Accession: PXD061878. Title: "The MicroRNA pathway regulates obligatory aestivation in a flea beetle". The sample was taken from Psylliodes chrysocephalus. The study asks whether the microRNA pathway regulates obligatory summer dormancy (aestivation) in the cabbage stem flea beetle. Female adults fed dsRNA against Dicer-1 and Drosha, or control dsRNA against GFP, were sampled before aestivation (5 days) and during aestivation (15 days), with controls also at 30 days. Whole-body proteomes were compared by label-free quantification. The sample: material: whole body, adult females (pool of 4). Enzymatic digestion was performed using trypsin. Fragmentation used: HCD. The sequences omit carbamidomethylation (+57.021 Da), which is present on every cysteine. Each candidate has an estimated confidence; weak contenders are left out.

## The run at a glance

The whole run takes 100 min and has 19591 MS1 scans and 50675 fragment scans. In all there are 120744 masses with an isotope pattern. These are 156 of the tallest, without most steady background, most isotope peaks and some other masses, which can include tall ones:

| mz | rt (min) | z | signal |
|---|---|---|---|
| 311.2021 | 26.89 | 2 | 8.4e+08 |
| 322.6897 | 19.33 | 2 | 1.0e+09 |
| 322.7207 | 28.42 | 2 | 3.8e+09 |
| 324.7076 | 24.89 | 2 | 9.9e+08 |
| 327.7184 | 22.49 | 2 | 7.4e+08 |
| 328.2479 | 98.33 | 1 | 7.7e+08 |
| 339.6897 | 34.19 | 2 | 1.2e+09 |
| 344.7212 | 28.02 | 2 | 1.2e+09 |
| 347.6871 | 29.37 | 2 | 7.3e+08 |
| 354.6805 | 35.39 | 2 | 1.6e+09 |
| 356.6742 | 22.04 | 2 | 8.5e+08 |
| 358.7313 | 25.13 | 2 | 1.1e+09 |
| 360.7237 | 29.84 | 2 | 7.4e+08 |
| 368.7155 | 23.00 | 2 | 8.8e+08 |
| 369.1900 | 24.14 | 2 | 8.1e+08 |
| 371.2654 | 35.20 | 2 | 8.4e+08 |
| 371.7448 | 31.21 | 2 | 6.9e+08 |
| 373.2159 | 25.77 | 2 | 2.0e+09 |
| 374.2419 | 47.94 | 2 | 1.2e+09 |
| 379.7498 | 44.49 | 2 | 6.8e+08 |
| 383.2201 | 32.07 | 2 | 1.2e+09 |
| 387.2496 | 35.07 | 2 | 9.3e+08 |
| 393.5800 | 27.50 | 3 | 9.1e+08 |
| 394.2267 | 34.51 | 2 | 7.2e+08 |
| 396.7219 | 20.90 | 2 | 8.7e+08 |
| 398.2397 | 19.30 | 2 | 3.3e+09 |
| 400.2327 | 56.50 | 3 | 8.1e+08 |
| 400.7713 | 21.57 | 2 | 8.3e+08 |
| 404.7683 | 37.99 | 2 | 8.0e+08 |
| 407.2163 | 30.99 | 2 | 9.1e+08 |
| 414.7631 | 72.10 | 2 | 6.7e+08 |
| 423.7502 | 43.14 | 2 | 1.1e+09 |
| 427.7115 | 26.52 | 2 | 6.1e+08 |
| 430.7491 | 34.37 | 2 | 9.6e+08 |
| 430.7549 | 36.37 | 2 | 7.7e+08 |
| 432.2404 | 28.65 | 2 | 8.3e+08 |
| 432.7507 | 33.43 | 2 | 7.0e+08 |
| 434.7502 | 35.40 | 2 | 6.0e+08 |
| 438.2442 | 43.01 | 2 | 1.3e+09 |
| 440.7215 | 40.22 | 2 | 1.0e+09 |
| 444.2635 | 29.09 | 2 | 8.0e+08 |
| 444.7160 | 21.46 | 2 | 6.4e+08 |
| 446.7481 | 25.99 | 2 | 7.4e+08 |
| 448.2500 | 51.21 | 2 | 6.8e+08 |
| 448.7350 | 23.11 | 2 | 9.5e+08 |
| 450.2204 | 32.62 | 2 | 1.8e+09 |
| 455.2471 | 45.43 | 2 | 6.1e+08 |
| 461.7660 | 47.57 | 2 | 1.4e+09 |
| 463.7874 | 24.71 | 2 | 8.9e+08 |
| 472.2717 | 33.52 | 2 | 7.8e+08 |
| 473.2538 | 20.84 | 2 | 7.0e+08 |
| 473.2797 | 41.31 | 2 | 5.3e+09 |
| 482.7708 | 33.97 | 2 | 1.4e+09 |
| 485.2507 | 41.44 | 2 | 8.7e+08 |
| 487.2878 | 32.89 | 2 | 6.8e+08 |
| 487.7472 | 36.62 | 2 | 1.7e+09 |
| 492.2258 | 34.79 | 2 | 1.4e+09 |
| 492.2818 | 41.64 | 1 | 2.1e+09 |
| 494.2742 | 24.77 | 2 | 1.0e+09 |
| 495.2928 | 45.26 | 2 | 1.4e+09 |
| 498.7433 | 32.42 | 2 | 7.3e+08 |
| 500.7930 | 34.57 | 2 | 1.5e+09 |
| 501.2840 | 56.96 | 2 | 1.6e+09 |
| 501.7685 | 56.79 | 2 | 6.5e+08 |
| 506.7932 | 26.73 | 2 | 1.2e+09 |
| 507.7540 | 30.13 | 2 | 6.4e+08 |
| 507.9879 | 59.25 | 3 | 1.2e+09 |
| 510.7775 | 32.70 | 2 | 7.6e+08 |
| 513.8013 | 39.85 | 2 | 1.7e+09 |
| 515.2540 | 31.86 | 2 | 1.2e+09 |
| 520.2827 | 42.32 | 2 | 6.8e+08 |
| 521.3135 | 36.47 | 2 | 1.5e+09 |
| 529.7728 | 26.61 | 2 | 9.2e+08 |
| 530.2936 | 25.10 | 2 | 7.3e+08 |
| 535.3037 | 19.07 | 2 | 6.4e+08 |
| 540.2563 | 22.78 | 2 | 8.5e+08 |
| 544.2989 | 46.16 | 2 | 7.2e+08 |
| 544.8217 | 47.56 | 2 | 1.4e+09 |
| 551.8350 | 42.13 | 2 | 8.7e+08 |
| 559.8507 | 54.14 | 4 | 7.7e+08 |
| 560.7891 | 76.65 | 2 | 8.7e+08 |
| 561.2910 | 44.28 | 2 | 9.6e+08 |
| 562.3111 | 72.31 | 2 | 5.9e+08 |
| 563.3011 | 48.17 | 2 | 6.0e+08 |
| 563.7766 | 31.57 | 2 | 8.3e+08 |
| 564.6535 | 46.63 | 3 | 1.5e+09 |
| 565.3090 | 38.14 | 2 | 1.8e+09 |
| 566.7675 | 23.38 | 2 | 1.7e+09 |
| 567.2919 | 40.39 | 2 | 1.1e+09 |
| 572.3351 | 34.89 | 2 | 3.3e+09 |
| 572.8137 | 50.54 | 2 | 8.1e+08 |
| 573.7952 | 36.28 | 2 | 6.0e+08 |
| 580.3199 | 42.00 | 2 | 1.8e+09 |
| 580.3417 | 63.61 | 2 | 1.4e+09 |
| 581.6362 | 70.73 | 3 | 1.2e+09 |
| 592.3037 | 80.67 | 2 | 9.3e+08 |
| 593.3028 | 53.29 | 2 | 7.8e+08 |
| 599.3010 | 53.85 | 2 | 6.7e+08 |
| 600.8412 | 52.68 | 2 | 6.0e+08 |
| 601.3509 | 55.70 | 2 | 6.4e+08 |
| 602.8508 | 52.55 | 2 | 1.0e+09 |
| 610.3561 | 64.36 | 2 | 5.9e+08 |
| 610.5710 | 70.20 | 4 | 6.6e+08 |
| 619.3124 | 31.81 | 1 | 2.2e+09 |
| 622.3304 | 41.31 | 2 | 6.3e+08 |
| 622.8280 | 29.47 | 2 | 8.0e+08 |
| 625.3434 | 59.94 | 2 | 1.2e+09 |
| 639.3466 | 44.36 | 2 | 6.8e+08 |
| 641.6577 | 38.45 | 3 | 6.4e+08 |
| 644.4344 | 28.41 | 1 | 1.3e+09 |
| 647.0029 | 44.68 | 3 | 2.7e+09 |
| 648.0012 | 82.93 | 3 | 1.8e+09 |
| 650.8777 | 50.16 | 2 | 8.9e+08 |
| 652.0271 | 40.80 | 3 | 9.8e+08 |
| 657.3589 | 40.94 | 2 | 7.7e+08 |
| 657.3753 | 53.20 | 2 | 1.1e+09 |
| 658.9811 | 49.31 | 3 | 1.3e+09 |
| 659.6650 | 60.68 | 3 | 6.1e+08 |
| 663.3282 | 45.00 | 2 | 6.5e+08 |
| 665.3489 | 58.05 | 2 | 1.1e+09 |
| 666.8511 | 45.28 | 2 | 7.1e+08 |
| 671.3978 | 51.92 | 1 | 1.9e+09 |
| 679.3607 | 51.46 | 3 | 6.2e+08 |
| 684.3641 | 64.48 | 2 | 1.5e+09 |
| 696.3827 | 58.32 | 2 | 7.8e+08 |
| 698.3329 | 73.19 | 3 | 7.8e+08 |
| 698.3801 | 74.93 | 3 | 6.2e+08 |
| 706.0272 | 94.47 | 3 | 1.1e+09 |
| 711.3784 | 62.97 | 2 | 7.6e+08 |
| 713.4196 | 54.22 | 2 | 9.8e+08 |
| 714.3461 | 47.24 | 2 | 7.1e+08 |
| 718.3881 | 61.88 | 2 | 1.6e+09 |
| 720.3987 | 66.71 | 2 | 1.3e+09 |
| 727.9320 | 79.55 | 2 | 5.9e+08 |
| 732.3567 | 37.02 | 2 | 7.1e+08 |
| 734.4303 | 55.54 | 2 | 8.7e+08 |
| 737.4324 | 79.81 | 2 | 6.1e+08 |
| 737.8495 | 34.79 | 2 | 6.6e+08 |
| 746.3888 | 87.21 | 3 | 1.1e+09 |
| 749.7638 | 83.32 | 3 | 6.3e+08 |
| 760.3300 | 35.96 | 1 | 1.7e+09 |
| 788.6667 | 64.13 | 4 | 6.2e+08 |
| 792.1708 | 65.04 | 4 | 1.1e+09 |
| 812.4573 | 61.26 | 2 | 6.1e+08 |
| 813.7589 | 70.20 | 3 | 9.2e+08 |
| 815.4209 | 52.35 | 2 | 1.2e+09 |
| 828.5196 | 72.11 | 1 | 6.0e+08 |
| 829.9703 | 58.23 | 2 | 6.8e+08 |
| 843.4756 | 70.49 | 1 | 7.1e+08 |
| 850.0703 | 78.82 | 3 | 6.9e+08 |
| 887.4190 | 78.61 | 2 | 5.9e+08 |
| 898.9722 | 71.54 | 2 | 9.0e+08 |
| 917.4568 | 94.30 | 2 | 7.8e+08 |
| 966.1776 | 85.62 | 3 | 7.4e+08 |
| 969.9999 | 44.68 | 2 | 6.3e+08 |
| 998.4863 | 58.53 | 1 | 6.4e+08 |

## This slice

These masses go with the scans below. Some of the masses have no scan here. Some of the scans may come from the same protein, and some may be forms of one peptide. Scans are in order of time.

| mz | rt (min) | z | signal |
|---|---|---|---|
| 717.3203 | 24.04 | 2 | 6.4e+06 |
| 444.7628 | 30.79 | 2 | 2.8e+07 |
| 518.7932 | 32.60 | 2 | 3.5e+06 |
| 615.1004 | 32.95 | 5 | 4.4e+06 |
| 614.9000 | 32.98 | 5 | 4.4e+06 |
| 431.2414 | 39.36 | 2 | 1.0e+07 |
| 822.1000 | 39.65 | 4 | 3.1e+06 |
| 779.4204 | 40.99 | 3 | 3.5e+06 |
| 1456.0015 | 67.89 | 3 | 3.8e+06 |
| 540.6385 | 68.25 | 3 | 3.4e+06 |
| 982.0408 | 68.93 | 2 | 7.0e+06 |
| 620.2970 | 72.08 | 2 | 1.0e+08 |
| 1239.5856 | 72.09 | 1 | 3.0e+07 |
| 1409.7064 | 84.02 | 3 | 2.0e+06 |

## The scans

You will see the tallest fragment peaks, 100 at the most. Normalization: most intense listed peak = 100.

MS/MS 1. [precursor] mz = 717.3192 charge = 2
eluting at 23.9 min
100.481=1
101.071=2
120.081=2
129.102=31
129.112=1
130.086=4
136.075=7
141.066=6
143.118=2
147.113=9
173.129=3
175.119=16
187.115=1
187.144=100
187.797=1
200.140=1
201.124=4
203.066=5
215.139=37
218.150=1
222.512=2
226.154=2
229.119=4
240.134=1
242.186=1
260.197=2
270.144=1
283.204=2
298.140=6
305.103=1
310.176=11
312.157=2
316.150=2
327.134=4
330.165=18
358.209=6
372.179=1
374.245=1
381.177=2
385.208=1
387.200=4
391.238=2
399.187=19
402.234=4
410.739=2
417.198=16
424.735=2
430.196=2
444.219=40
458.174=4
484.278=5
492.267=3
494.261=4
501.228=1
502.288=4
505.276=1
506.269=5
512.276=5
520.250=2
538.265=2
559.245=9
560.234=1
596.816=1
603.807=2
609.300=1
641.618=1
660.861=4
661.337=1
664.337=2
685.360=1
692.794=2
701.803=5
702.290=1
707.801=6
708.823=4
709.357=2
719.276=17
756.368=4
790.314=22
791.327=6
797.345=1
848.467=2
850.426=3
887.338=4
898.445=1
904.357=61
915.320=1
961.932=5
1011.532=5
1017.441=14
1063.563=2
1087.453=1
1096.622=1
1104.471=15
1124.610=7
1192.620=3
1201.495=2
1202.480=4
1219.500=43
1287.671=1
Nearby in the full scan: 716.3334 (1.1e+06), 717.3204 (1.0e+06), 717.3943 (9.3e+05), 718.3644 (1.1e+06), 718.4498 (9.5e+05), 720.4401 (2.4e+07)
Fragment assignments: {"a2": 187.144, "y8": 904.357, "y11": 1219.500, "y4": 444.219, "b2": 215.139, "y7": 790.314, "b4-H2O": 399.187, "b3": 330.165, "y6": 719.276, "y1": 175.119, "b4": 417.198, "y10": 1104.471, "y9": 1017.441, "y5": 559.245, "int. LDS-H2O": 298.140, "int. DS": 203.066, "b5-H2O": 512.276, "int. SI": 201.124, "y8-NH3": 887.338, "y3": 387.200, "int. LD": 229.119, "y11-NH3": 1202.480, "int. SI-CO": 173.129, "int. LDS": 316.150, "y11-H2O": 1201.495, "b3-H2O": 312.157, "int. DSIN": 430.196, "R immonium": 129.112, "y10-NH3": 1087.453}
Interpretation: TLDSINACDGPDR, 99%
From: LIM zinc-binding domain-containing protein (PSYICH_LOCUS7590, A0A9P0CQ77)

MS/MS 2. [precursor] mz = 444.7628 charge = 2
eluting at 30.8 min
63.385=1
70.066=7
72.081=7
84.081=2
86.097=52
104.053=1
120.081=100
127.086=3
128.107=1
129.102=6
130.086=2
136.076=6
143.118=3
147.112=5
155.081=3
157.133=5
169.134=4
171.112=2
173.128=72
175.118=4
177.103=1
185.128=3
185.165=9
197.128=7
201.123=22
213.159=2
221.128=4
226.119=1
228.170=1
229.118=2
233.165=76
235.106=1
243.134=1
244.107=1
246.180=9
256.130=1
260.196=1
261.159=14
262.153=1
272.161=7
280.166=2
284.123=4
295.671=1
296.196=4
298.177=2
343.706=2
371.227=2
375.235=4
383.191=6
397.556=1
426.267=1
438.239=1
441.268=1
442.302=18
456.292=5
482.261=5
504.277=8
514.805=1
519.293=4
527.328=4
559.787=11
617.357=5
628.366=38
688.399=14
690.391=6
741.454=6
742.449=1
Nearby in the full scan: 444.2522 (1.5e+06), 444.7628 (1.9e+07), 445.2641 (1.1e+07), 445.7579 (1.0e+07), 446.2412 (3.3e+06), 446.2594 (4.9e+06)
Fragment assignments: {"a2": 173.128, "L/I immonium": 86.097, "b2": 201.123, "y6": 688.399, "y4": 504.277, "b3": 272.161, "y5": 617.357, "y1": 175.118, "y3": 375.235, "y2": 262.153}
Interpretation: SIALEISR, 80%; alternatively FLGEPVVK, 10%
From: Sepiapterin reductase (PSYICH_LOCUS8808, A0A9P0D1P7), if the peptide is right

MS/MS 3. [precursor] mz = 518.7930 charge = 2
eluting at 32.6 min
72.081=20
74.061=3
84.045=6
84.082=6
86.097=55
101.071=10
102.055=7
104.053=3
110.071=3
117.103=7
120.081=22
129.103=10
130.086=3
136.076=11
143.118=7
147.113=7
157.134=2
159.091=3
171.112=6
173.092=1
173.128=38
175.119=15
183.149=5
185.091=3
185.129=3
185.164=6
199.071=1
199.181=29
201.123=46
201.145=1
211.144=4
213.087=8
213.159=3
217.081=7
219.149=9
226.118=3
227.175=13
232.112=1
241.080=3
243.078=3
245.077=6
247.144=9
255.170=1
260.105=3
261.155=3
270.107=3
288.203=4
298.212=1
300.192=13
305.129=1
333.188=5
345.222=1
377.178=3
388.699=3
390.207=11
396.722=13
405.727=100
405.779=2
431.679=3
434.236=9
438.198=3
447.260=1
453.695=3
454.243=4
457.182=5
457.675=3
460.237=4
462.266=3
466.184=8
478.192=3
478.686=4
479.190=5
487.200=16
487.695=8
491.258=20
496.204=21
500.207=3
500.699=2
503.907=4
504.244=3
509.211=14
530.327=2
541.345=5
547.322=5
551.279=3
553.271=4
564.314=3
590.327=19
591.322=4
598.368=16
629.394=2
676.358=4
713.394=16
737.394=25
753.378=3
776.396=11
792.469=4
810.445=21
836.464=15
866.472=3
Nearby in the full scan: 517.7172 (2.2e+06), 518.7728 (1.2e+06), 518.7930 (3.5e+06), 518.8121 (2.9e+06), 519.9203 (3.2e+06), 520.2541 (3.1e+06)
Fragment assignments: {"L/I immonium": 86.097, "b2": 201.123, "a2": 173.128, "y7": 737.394, "F immonium": 120.081, "y5": 491.258, "V immonium": 72.081, "y6": 590.327, "y8": 836.464, "y1": 175.119, "b3": 300.192, "y4": 390.207, "y3": 333.188, "T immonium": 74.061, "b4": 447.260}
Interpretation: SIVFVTGASR, 99%
From: Sepiapterin reductase (PSYICH_LOCUS8808, A0A9P0D1P7)

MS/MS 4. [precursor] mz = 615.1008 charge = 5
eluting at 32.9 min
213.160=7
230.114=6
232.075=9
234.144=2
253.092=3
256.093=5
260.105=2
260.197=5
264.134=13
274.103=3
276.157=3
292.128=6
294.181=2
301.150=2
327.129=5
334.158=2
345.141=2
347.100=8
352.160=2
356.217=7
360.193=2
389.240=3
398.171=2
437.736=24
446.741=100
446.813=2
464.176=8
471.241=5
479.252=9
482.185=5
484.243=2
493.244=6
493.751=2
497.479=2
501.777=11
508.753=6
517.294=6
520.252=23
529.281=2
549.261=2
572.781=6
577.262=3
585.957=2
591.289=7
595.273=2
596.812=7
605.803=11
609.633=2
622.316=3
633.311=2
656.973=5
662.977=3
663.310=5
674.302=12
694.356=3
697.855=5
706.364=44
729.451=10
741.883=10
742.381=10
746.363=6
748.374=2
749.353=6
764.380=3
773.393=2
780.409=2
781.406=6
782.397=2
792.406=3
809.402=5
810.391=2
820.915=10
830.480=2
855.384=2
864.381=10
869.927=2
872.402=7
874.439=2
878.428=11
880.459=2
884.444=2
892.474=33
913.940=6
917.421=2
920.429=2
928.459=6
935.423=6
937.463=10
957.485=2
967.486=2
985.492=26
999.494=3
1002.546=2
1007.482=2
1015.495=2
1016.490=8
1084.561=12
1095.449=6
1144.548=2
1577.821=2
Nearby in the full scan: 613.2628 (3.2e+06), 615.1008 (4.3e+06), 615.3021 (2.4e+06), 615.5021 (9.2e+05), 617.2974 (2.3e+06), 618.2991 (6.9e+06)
Fragment assignments: {"y8 2+": 446.741, "y13 2+": 706.364, "y8": 892.474, "b10": 985.492, "y8-H2O 2+": 437.736, "int. PAVHD": 520.252, "b11": 1084.561, "b7": 674.302, "y17 2+": 878.428, "y14 2+ M+1": 742.381, "y14 2+": 741.883, "y16 2+": 820.915, "int. CA": 232.075, "int. CAD": 347.100, "b9": 872.402, "int. LV": 213.160, "y18 2+": 913.940, "y10 2+": 572.781, "int. GTA": 230.114, "b10 2+": 493.244, "y13-NH3 2+": 697.855, "y13 3+": 471.241, "int. DGT-H2O": 256.093, "y19 3+ M+1": 663.310, "y15 2+": 792.406, "y19 3+": 662.977, "int. DGT": 274.103, "int. HD": 253.092, "y11 2+": 622.316, "int. ADGT": 345.141, "y18 3+": 609.633, "b10-H2O 2+": 484.243, "int. VHD": 352.160, "y10": 1144.548, "int. VC": 260.105, "b10-H2O": 967.486, "y17 3+": 585.957, "y9": 1007.482, "y17-NH3 2+": 869.927}
Interpretation: GFGFGHAPTLVCADGTAPAVHDPRPNSGHK via the M+1 peak, 90%
From: LIM zinc-binding domain-containing protein (PSYICH_LOCUS7590, A0A9P0CQ77)

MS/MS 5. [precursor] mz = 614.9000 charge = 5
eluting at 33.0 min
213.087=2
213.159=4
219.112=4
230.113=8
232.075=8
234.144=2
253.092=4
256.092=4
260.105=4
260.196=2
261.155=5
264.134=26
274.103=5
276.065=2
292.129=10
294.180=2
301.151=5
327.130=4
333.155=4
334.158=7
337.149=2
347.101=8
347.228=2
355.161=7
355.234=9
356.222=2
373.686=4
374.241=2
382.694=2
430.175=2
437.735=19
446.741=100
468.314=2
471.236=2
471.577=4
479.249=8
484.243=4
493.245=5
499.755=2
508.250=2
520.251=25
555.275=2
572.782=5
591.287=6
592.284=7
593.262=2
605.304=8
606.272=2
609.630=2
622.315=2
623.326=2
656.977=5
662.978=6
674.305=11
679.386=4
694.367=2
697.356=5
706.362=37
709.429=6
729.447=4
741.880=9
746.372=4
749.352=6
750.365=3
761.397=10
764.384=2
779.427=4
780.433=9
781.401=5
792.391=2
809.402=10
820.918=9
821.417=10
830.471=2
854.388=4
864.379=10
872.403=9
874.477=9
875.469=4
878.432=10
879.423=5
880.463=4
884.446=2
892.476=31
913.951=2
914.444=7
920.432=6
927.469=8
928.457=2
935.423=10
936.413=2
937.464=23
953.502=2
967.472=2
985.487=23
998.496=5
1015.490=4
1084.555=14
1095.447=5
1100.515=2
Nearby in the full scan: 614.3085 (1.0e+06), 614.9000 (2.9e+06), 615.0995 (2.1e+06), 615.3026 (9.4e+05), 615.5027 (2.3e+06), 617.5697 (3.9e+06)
Fragment assignments: {"y8 2+": 446.741, "y13 2+": 706.362, "y8": 892.476, "int. PAVHD": 520.251, "b10": 985.487, "y8-H2O 2+": 437.735, "b11": 1084.555, "b7": 674.305, "y17 2+": 878.432, "y16 2+ M+1": 821.417, "y14 2+": 741.880, "y8-H2O": 874.477, "b9": 872.403, "y16 2+": 820.918, "int. CAD": 347.101, "int. CA": 232.075, "int. GTA": 230.113, "y19 3+": 662.978, "y10 2+": 572.782, "b10 2+": 493.245, "y13-H2O 2+": 697.356, "int. DGT": 274.103, "b10-H2O 2+": 484.243, "int. DGT-H2O": 256.092, "int. VC": 260.105, "b9-H2O": 854.388, "int. HD": 253.092, "int. LV": 213.159, "b10-H2O": 967.472, "y18 2+": 913.951, "int. DP": 213.087, "y15 2+": 792.391, "y11 2+": 622.315, "y13 3+": 471.236, "y18 3+": 609.630}
Interpretation: GFGFGHAPTLVCADGTAPAVHDPRPNSGHK, 90%
From: LIM zinc-binding domain-containing protein (PSYICH_LOCUS7590, A0A9P0CQ77)

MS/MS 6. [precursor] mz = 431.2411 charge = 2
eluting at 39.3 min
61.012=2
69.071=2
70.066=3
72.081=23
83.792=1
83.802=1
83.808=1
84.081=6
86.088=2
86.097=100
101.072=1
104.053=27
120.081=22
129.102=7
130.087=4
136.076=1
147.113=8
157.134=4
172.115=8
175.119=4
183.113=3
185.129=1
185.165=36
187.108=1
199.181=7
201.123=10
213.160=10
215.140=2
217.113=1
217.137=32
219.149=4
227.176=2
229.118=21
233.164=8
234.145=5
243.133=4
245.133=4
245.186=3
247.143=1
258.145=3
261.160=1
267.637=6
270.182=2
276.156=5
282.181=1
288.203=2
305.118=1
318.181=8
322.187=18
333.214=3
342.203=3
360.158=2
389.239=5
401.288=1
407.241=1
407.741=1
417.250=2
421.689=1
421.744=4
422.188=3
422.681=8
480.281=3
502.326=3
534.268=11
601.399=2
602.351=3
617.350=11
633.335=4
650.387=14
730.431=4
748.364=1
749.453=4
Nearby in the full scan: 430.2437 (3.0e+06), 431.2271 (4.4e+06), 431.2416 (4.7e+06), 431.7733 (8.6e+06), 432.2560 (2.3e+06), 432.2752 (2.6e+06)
Fragment assignments: {"L/I immonium": 86.097, "a2": 217.137, "M immonium": 104.053, "y5": 617.350, "y1": 147.113, "y1-H2O": 129.102, "K-NH3 immonium": 84.081, "y3": 389.239, "y2": 276.156, "b2": 245.133, "y1-NH3": 130.087, "y6": 730.431, "y2-H2O": 258.145, "int. LDI": 342.203, "y4": 502.326, "b3": 360.158}
Interpretation: MLDILEK, 85%; alternatively IMDILEK, 5%
From: Sepiapterin reductase (PSYICH_LOCUS8808, A0A9P0D1P7)

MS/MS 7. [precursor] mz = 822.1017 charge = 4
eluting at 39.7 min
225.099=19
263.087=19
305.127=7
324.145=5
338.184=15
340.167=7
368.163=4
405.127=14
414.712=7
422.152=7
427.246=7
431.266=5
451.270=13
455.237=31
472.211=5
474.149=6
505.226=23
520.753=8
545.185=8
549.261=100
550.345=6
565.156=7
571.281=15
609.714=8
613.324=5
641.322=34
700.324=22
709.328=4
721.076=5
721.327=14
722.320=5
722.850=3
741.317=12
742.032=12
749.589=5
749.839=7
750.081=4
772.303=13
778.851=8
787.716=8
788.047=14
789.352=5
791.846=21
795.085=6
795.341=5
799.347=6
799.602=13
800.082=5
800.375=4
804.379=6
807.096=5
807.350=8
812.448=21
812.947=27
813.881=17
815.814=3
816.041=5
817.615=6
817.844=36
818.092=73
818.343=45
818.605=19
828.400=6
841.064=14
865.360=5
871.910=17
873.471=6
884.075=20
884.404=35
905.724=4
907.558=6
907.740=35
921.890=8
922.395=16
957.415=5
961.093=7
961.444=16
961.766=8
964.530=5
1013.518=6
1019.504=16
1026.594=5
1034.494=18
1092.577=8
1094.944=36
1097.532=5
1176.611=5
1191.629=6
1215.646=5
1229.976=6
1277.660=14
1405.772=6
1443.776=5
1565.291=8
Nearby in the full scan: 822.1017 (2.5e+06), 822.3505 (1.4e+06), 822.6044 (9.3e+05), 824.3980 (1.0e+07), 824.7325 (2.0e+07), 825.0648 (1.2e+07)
Fragment assignments: {"y9 2+": 549.261, "precursor-NH3 4+ M+1": 818.092, "precursor-NH3 4+ M+2": 818.343, "b18 2+": 1094.944, "precursor-NH3 4+": 817.844, "y22 3+ M+1": 884.404, "y23 3+": 907.740, "y5": 700.324, "y22 3+": 884.075, "y18 2+": 1034.494, "y15 2+": 871.910, "b15 2+ M+1": 922.395, "y4": 571.281, "b3": 405.127, "y21 3+": 841.064, "y24 4+ M+1": 721.327, "y20 3+ M+1": 788.047, "b12 2+": 772.303, "y19 3+": 742.032, "y8 2+": 520.753, "b15 2+": 921.890, "b9 2+": 609.714, "y13 2+": 778.851, "y20 3+": 787.716, "y6 2+": 414.712, "b4": 565.156, "y24 3+": 961.093, "precursor-H2O 4+": 817.615, "y6": 828.400, "b14 2+": 865.360, "y3": 472.211, "y12 2+": 722.320, "b16 2+": 957.415, "y24 4+": 721.076, "y9": 1097.532, "b23 3+": 905.724, "b13 2+": 815.814}
Interpretation: CFN(-nh3)CAECHRPLDSVLACDGPDKEVHCR, 60%; alternatively something else, 40%
From: LIM zinc-binding domain-containing protein (PSYICH_LOCUS7590, A0A9P0CQ77), if the peptide is right

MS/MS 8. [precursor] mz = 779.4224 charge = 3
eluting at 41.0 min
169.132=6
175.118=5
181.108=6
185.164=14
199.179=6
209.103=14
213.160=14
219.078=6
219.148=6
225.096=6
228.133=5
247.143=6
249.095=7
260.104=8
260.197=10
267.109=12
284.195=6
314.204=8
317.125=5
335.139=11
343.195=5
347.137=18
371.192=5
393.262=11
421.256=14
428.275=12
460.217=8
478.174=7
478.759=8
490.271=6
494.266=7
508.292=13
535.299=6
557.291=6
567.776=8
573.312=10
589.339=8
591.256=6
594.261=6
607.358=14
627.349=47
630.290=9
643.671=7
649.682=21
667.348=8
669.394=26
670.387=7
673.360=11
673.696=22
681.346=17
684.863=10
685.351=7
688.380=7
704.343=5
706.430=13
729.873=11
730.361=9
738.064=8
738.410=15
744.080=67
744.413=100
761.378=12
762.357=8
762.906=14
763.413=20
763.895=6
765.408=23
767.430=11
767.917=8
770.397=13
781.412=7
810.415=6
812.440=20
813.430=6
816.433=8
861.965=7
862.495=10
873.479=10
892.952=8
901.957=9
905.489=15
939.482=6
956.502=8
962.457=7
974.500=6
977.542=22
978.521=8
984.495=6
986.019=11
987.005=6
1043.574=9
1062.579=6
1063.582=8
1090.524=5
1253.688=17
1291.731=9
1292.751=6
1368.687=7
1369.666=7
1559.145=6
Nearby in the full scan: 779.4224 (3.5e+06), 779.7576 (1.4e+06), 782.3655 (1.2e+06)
Fragment assignments: no assignments
Interpretation: no reliable match

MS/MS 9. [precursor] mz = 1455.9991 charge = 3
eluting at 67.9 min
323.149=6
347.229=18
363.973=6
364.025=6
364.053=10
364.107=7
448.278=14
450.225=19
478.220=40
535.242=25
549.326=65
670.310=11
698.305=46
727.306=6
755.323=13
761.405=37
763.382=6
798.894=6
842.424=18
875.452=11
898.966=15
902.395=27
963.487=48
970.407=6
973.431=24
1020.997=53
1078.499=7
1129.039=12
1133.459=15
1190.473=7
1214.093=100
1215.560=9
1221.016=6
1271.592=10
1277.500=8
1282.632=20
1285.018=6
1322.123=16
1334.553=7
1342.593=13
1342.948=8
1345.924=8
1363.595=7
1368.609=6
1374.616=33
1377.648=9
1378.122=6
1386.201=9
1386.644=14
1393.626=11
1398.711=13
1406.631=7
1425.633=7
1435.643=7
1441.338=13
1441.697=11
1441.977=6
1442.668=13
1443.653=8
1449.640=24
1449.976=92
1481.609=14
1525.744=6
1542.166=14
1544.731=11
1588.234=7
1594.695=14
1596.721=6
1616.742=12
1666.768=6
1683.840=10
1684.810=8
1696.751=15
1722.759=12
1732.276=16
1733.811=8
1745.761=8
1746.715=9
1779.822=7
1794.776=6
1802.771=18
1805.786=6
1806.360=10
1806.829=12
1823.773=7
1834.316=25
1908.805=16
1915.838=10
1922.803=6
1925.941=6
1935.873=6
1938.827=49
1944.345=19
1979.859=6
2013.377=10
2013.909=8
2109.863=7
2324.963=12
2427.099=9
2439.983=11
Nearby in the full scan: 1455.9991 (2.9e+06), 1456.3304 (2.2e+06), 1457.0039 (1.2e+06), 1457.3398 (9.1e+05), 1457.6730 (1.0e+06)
Fragment assignments: {"y22 2+": 1214.093, "precursor-NH3 3+": 1449.976, "y5": 549.326, "y18 2+": 1020.997, "b18": 1938.827, "y17 2+": 963.487, "b6": 698.305, "b4": 478.220, "y7": 761.405, "b8": 902.395, "b5": 535.242, "y34 2+": 1834.316, "precursor-H2O 3+": 1449.640, "b9": 973.431, "y11": 1282.632, "a4": 450.225, "y15 2+": 842.424, "y3": 347.229, "b33 2+": 1802.771, "y32 2+": 1732.276, "b35 2+": 1908.805, "y24 2+": 1322.123, "y16 2+": 898.966, "b10": 1133.459, "y31 2+": 1696.751, "b15": 1594.695, "y4": 448.278, "b29 2+": 1542.166, "b14": 1481.609, "b7": 755.323, "y26 2+": 1442.668, "b22": 2324.963, "y20 2+": 1129.039, "y30 2+": 1616.742, "b16": 1722.759, "b23": 2439.983, "a6": 670.310, "y8": 875.452, "y28 2+": 1544.731, "y23 2+": 1271.592, "y15": 1683.840, "y25-NH3 2+": 1377.648, "b32 2+": 1745.761, "b12": 1277.500, "b13": 1334.553, "b11": 1190.473, "y19 2+": 1078.499, "b17": 1823.773, "y29 2+": 1588.234, "b17-H2O": 1805.786, "y17": 1925.941, "b3-H2O": 323.149, "y36-NH3 2+": 1935.873, "y13 2+": 763.382, "y14 2+": 798.894, "b24 2+": 1285.018, "y13": 1525.744}
Interpretation: WGPHGYGFACGSGFLQTDGLTDDEISASRPFYNPDTTSIK via the M+1 peak, 90%; alternatively GWPHGYGFACGSGFLQTDGLTDDEISASRPFYNPDTTSIK via the M+1 peak, 5%
From: LIM zinc-binding domain-containing protein (PSYICH_LOCUS7590, A0A9P0CQ77)

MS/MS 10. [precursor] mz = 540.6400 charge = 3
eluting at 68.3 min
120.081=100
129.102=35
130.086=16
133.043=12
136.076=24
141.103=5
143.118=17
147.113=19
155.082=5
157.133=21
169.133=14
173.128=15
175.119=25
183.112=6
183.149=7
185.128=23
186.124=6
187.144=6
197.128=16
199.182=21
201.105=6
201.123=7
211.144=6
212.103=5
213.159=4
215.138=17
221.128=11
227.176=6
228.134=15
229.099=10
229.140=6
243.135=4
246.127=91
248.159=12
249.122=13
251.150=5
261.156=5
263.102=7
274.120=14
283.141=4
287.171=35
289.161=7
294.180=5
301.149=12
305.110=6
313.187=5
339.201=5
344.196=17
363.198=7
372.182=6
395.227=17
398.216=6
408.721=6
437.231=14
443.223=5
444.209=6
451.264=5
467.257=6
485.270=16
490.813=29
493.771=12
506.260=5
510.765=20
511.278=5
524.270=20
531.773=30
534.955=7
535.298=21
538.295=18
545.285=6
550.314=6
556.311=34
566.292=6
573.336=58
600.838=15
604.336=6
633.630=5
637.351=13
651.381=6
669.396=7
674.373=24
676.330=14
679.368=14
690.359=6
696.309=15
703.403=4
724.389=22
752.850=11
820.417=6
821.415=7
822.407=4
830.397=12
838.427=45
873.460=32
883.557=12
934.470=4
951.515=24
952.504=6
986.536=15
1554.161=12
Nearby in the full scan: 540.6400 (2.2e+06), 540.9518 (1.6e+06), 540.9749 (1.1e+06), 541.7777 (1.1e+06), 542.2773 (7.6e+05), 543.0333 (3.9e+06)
Fragment assignments: {"F immonium": 120.081, "y6-NH3": 556.311, "y10": 873.460, "y1": 175.119, "int. AGV": 228.134, "y11": 986.536, "y10 2+": 437.231, "y15-NH3 2+": 679.368, "y11 2+": 493.771, "y9 2+": 408.721, "y12 2+": 550.314}
Interpretation: SRAGFLIGDGAGVGKGR via the M+2 peak, 65%; alternatively something else, 35%
From: Protein strawberry notch (PSYICH_LOCUS11909, A0A9P0D5Y8), if the peptide is right

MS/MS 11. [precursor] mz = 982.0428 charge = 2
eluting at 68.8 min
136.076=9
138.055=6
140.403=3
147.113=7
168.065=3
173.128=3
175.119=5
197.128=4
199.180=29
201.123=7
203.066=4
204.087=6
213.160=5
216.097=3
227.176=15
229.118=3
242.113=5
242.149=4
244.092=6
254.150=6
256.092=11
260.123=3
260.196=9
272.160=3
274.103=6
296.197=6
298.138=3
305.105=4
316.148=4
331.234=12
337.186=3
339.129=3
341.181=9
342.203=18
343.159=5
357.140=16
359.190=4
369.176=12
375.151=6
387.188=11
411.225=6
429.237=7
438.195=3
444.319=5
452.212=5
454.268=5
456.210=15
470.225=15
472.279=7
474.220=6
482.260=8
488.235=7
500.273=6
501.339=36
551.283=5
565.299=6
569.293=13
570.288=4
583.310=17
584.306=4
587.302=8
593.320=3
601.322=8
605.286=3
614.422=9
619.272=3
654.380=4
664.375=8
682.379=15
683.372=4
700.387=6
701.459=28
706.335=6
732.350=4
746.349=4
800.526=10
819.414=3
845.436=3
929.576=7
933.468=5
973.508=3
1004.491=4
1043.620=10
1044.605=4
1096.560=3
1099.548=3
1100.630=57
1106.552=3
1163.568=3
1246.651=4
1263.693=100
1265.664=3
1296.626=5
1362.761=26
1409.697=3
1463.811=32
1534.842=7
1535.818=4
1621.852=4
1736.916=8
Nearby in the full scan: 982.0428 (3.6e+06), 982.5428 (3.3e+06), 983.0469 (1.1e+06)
Fragment assignments: {"y12": 1263.693, "y11": 1100.630, "y5": 501.339, "y14": 1463.811, "a2": 199.180, "y7": 701.459, "y13": 1362.761, "b3": 342.203, "b6-H2O": 583.310, "b7-H2O": 682.379, "b2": 227.176, "y3": 331.234, "int. DSA-H2O": 256.092, "int. IDSA": 387.188, "y8": 800.526, "y10": 1043.620, "y2": 260.196, "y6": 614.422, "Y immonium": 136.076, "b6": 601.322, "y17": 1736.916, "b5-H2O": 482.260, "y15": 1534.842, "b4": 429.237, "y1": 147.113, "a5": 472.279, "y9": 929.576, "int. TV": 201.123, "int. NE": 244.092, "int. DSAT": 375.151, "b5": 500.273, "int. ATV-H2O": 254.150, "int. DSA": 274.103, "b7": 700.387, "b4-H2O": 411.225, "y4": 444.319, "int. NEV": 343.159, "int. SAT-H2O": 242.113, "int. DS": 203.066, "int. GLA": 242.149, "int. IDS": 316.148, "int. SATV": 359.190, "y12-NH3": 1246.651, "int. IDS-H2O": 298.138, "int. ID": 229.118, "int. TV-CO": 173.128, "b11": 1163.568, "b8-H2O": 845.436, "int. ATV": 272.160, "int. SAT": 260.123, "int. NE-CO": 216.097}
Interpretation: LIDSATVYGNEVSIGLALK, 99%
From: NADP-dependent oxidoreductase domain-containing protein (PSYICH_LOCUS9246, A0A9P0GG91)

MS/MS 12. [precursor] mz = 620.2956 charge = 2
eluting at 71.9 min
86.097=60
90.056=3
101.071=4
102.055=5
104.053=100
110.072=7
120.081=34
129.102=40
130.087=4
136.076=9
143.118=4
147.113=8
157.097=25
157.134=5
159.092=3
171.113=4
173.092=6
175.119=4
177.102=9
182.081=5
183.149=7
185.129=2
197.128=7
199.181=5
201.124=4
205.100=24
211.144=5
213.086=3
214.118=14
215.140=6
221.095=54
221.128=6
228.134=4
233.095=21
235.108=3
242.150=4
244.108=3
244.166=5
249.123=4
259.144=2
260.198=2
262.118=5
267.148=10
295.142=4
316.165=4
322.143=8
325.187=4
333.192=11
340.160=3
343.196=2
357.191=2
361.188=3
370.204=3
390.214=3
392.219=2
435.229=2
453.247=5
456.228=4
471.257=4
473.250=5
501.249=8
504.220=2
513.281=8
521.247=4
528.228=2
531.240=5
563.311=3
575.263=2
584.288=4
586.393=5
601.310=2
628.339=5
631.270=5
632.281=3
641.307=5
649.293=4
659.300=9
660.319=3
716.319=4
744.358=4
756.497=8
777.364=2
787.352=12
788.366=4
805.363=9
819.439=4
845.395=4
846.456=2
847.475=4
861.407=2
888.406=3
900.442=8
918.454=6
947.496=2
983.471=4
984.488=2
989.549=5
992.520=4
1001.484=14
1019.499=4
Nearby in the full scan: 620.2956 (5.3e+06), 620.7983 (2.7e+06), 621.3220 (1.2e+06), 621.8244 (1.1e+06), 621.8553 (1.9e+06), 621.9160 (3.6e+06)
Fragment assignments: {"M immonium": 104.053, "L/I immonium": 86.097, "y2": 221.095, "a2": 129.102, "F immonium": 120.081, "b2": 157.097, "int. TM-CO": 205.100, "int. TM": 233.095, "b3": 214.118, "b12-H2O": 1001.484, "b10-H2O": 787.352, "a4": 333.192, "b10": 805.363, "b8-H2O": 659.300, "y3": 322.143, "b11-H2O": 900.442, "int. LT-H2O": 197.128, "int. LT": 215.140, "b11": 918.454, "b6-H2O": 531.240, "int. AL-CO": 157.134, "int. GFG": 262.118, "int. GAL": 242.150, "b9-H2O": 716.319, "b12": 1019.499, "b4": 361.188, "y1": 90.056, "y4": 435.229, "int. GALT": 343.196, "int. AL": 185.129, "y10-H2O": 861.407}
Interpretation: GVGFGMGAGALTMA, 99%
From: LIM zinc-binding domain-containing protein (PSYICH_LOCUS7590, A0A9P0CQ77)

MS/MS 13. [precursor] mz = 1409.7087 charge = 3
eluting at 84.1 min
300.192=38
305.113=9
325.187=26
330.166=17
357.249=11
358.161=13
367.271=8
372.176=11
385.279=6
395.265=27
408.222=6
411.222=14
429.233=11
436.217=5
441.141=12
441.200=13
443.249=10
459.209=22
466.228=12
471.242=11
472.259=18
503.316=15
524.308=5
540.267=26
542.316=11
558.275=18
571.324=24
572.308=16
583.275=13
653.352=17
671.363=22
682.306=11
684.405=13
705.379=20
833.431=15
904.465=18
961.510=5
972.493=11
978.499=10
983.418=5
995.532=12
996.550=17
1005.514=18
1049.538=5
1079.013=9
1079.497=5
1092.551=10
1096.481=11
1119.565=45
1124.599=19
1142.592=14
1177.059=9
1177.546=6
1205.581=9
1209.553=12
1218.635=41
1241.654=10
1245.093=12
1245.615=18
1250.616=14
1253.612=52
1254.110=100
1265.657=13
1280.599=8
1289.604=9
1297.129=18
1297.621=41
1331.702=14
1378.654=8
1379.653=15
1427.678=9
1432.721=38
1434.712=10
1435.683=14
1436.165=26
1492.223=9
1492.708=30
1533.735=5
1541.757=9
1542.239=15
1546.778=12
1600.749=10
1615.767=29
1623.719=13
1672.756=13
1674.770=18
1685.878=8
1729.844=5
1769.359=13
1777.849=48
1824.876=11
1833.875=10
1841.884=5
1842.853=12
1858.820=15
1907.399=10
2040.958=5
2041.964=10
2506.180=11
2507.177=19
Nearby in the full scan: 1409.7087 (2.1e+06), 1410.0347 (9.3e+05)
Fragment assignments: {"y23 2+": 1254.110, "y32 2+": 1777.849, "y10": 1119.565, "y24 2+": 1297.621, "y11": 1218.635, "b3": 300.192, "y27 2+": 1492.708, "y29 2+": 1615.767, "b4-H2O": 395.265, "int. PNI": 325.187, "y26 2+": 1436.165, "int. PNIFV": 571.324, "b6": 671.363, "int. SIEE": 459.209, "y6": 705.379, "y23": 2507.177, "b10-H2O": 1124.599, "y9": 1005.514, "y8": 904.465, "b6-H2O": 653.352, "int. SIE": 330.166, "y7": 833.431, "y4": 503.316, "y28 2+": 1542.239, "y12": 1331.702, "b10": 1142.592, "y32-NH3 2+": 1769.359, "int. PNIFVI": 684.405, "b9": 995.532, "int. PGPVD": 466.228, "y23-H2O 2+": 1245.093, "int. IEE": 372.176, "b5": 542.316, "int. N(deam)TIV": 429.233, "y3-NH3": 357.249, "int. LSIE": 443.249, "y18": 2041.964, "y33-NH3 2+": 1833.875, "b9-NH3": 978.499, "b11": 1241.654, "y21 2+": 1177.059, "y22 2+": 1205.581, "y26-NH3 2+": 1427.678, "y19 2+": 1079.013, "y7-H2O 2+": 408.222, "b5-H2O": 524.308, "y28-NH3 2+": 1533.735}
Interpretation: VLSIEEPNIFVINYSPGPVDTDMFN(deam)TIVNTAQSDEVKK via the M+2 peak, 80%; alternatively VLSIEEPNIFVIN(deam)YSPGPVDTDMFNTIVNTAQSDEVKK via the M+2 peak, 10%
From: Sepiapterin reductase (PSYICH_LOCUS8808, A0A9P0D1P7)

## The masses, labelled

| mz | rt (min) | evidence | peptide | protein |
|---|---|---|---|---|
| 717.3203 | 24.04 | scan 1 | TLDSINACDGPDR | LIM zinc-binding domain-containing protein (A0A9P0CQ77) |
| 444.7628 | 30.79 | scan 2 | SIALEISR (uncertain) | Sepiapterin reductase (A0A9P0D1P7), if the peptide is right |
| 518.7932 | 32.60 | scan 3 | SIVFVTGASR | Sepiapterin reductase (A0A9P0D1P7) |
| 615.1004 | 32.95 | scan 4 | GFGFGHAPTLVCADGTAPAVHDPRPNSGHK via the M+1 peak | LIM zinc-binding domain-containing protein (A0A9P0CQ77) |
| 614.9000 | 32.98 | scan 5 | GFGFGHAPTLVCADGTAPAVHDPRPNSGHK | LIM zinc-binding domain-containing protein (A0A9P0CQ77) |
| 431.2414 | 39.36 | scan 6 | MLDILEK | Sepiapterin reductase (A0A9P0D1P7) |
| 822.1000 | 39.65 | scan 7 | CFN(-nh3)CAECHRPLDSVLACDGPDKEVHCR (uncertain) | LIM zinc-binding domain-containing protein (A0A9P0CQ77), if the peptide is right |
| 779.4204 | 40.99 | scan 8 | no label | - |
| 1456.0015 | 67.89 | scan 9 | WGPHGYGFACGSGFLQTDGLTDDEISASRPFYNPDTTSIK via the M+1 peak | LIM zinc-binding domain-containing protein (A0A9P0CQ77) |
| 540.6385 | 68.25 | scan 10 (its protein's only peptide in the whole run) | SRAGFLIGDGAGVGKGR via the M+2 peak (uncertain) | Protein strawberry notch (A0A9P0D5Y8), if the peptide is right (rests on one peptide) |
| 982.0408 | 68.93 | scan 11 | LIDSATVYGNEVSIGLALK | NADP-dependent oxidoreductase domain-containing protein (A0A9P0GG91) |
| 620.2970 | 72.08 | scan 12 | GVGFGMGAGALTMA | LIM zinc-binding domain-containing protein (A0A9P0CQ77) |
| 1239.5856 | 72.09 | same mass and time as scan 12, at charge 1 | GVGFGMGAGALTMA | LIM zinc-binding domain-containing protein (A0A9P0CQ77) |
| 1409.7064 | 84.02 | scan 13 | VLSIEEPNIFVINYSPGPVDTDMFN(deam)TIVNTAQSDEVKK via the M+2 peak (uncertain) | Sepiapterin reductase (A0A9P0D1P7) |

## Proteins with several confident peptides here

- Scans 1, 4, 5, 9 and 12: 4 peptides of LIM zinc-binding domain-containing protein (PSYICH_LOCUS7590, A0A9P0CQ77). These scans cover residues 250-262, 274-313, 381-410 and 478-491 of its 491 residues. Scan 7 may belong here too.
- Scans 3, 6 and 13: 3 peptides of Sepiapterin reductase (PSYICH_LOCUS8808, A0A9P0D1P7). These scans cover residues 10-19, 185-222 and 242-248 of its 262 residues. Scan 2 may belong here too.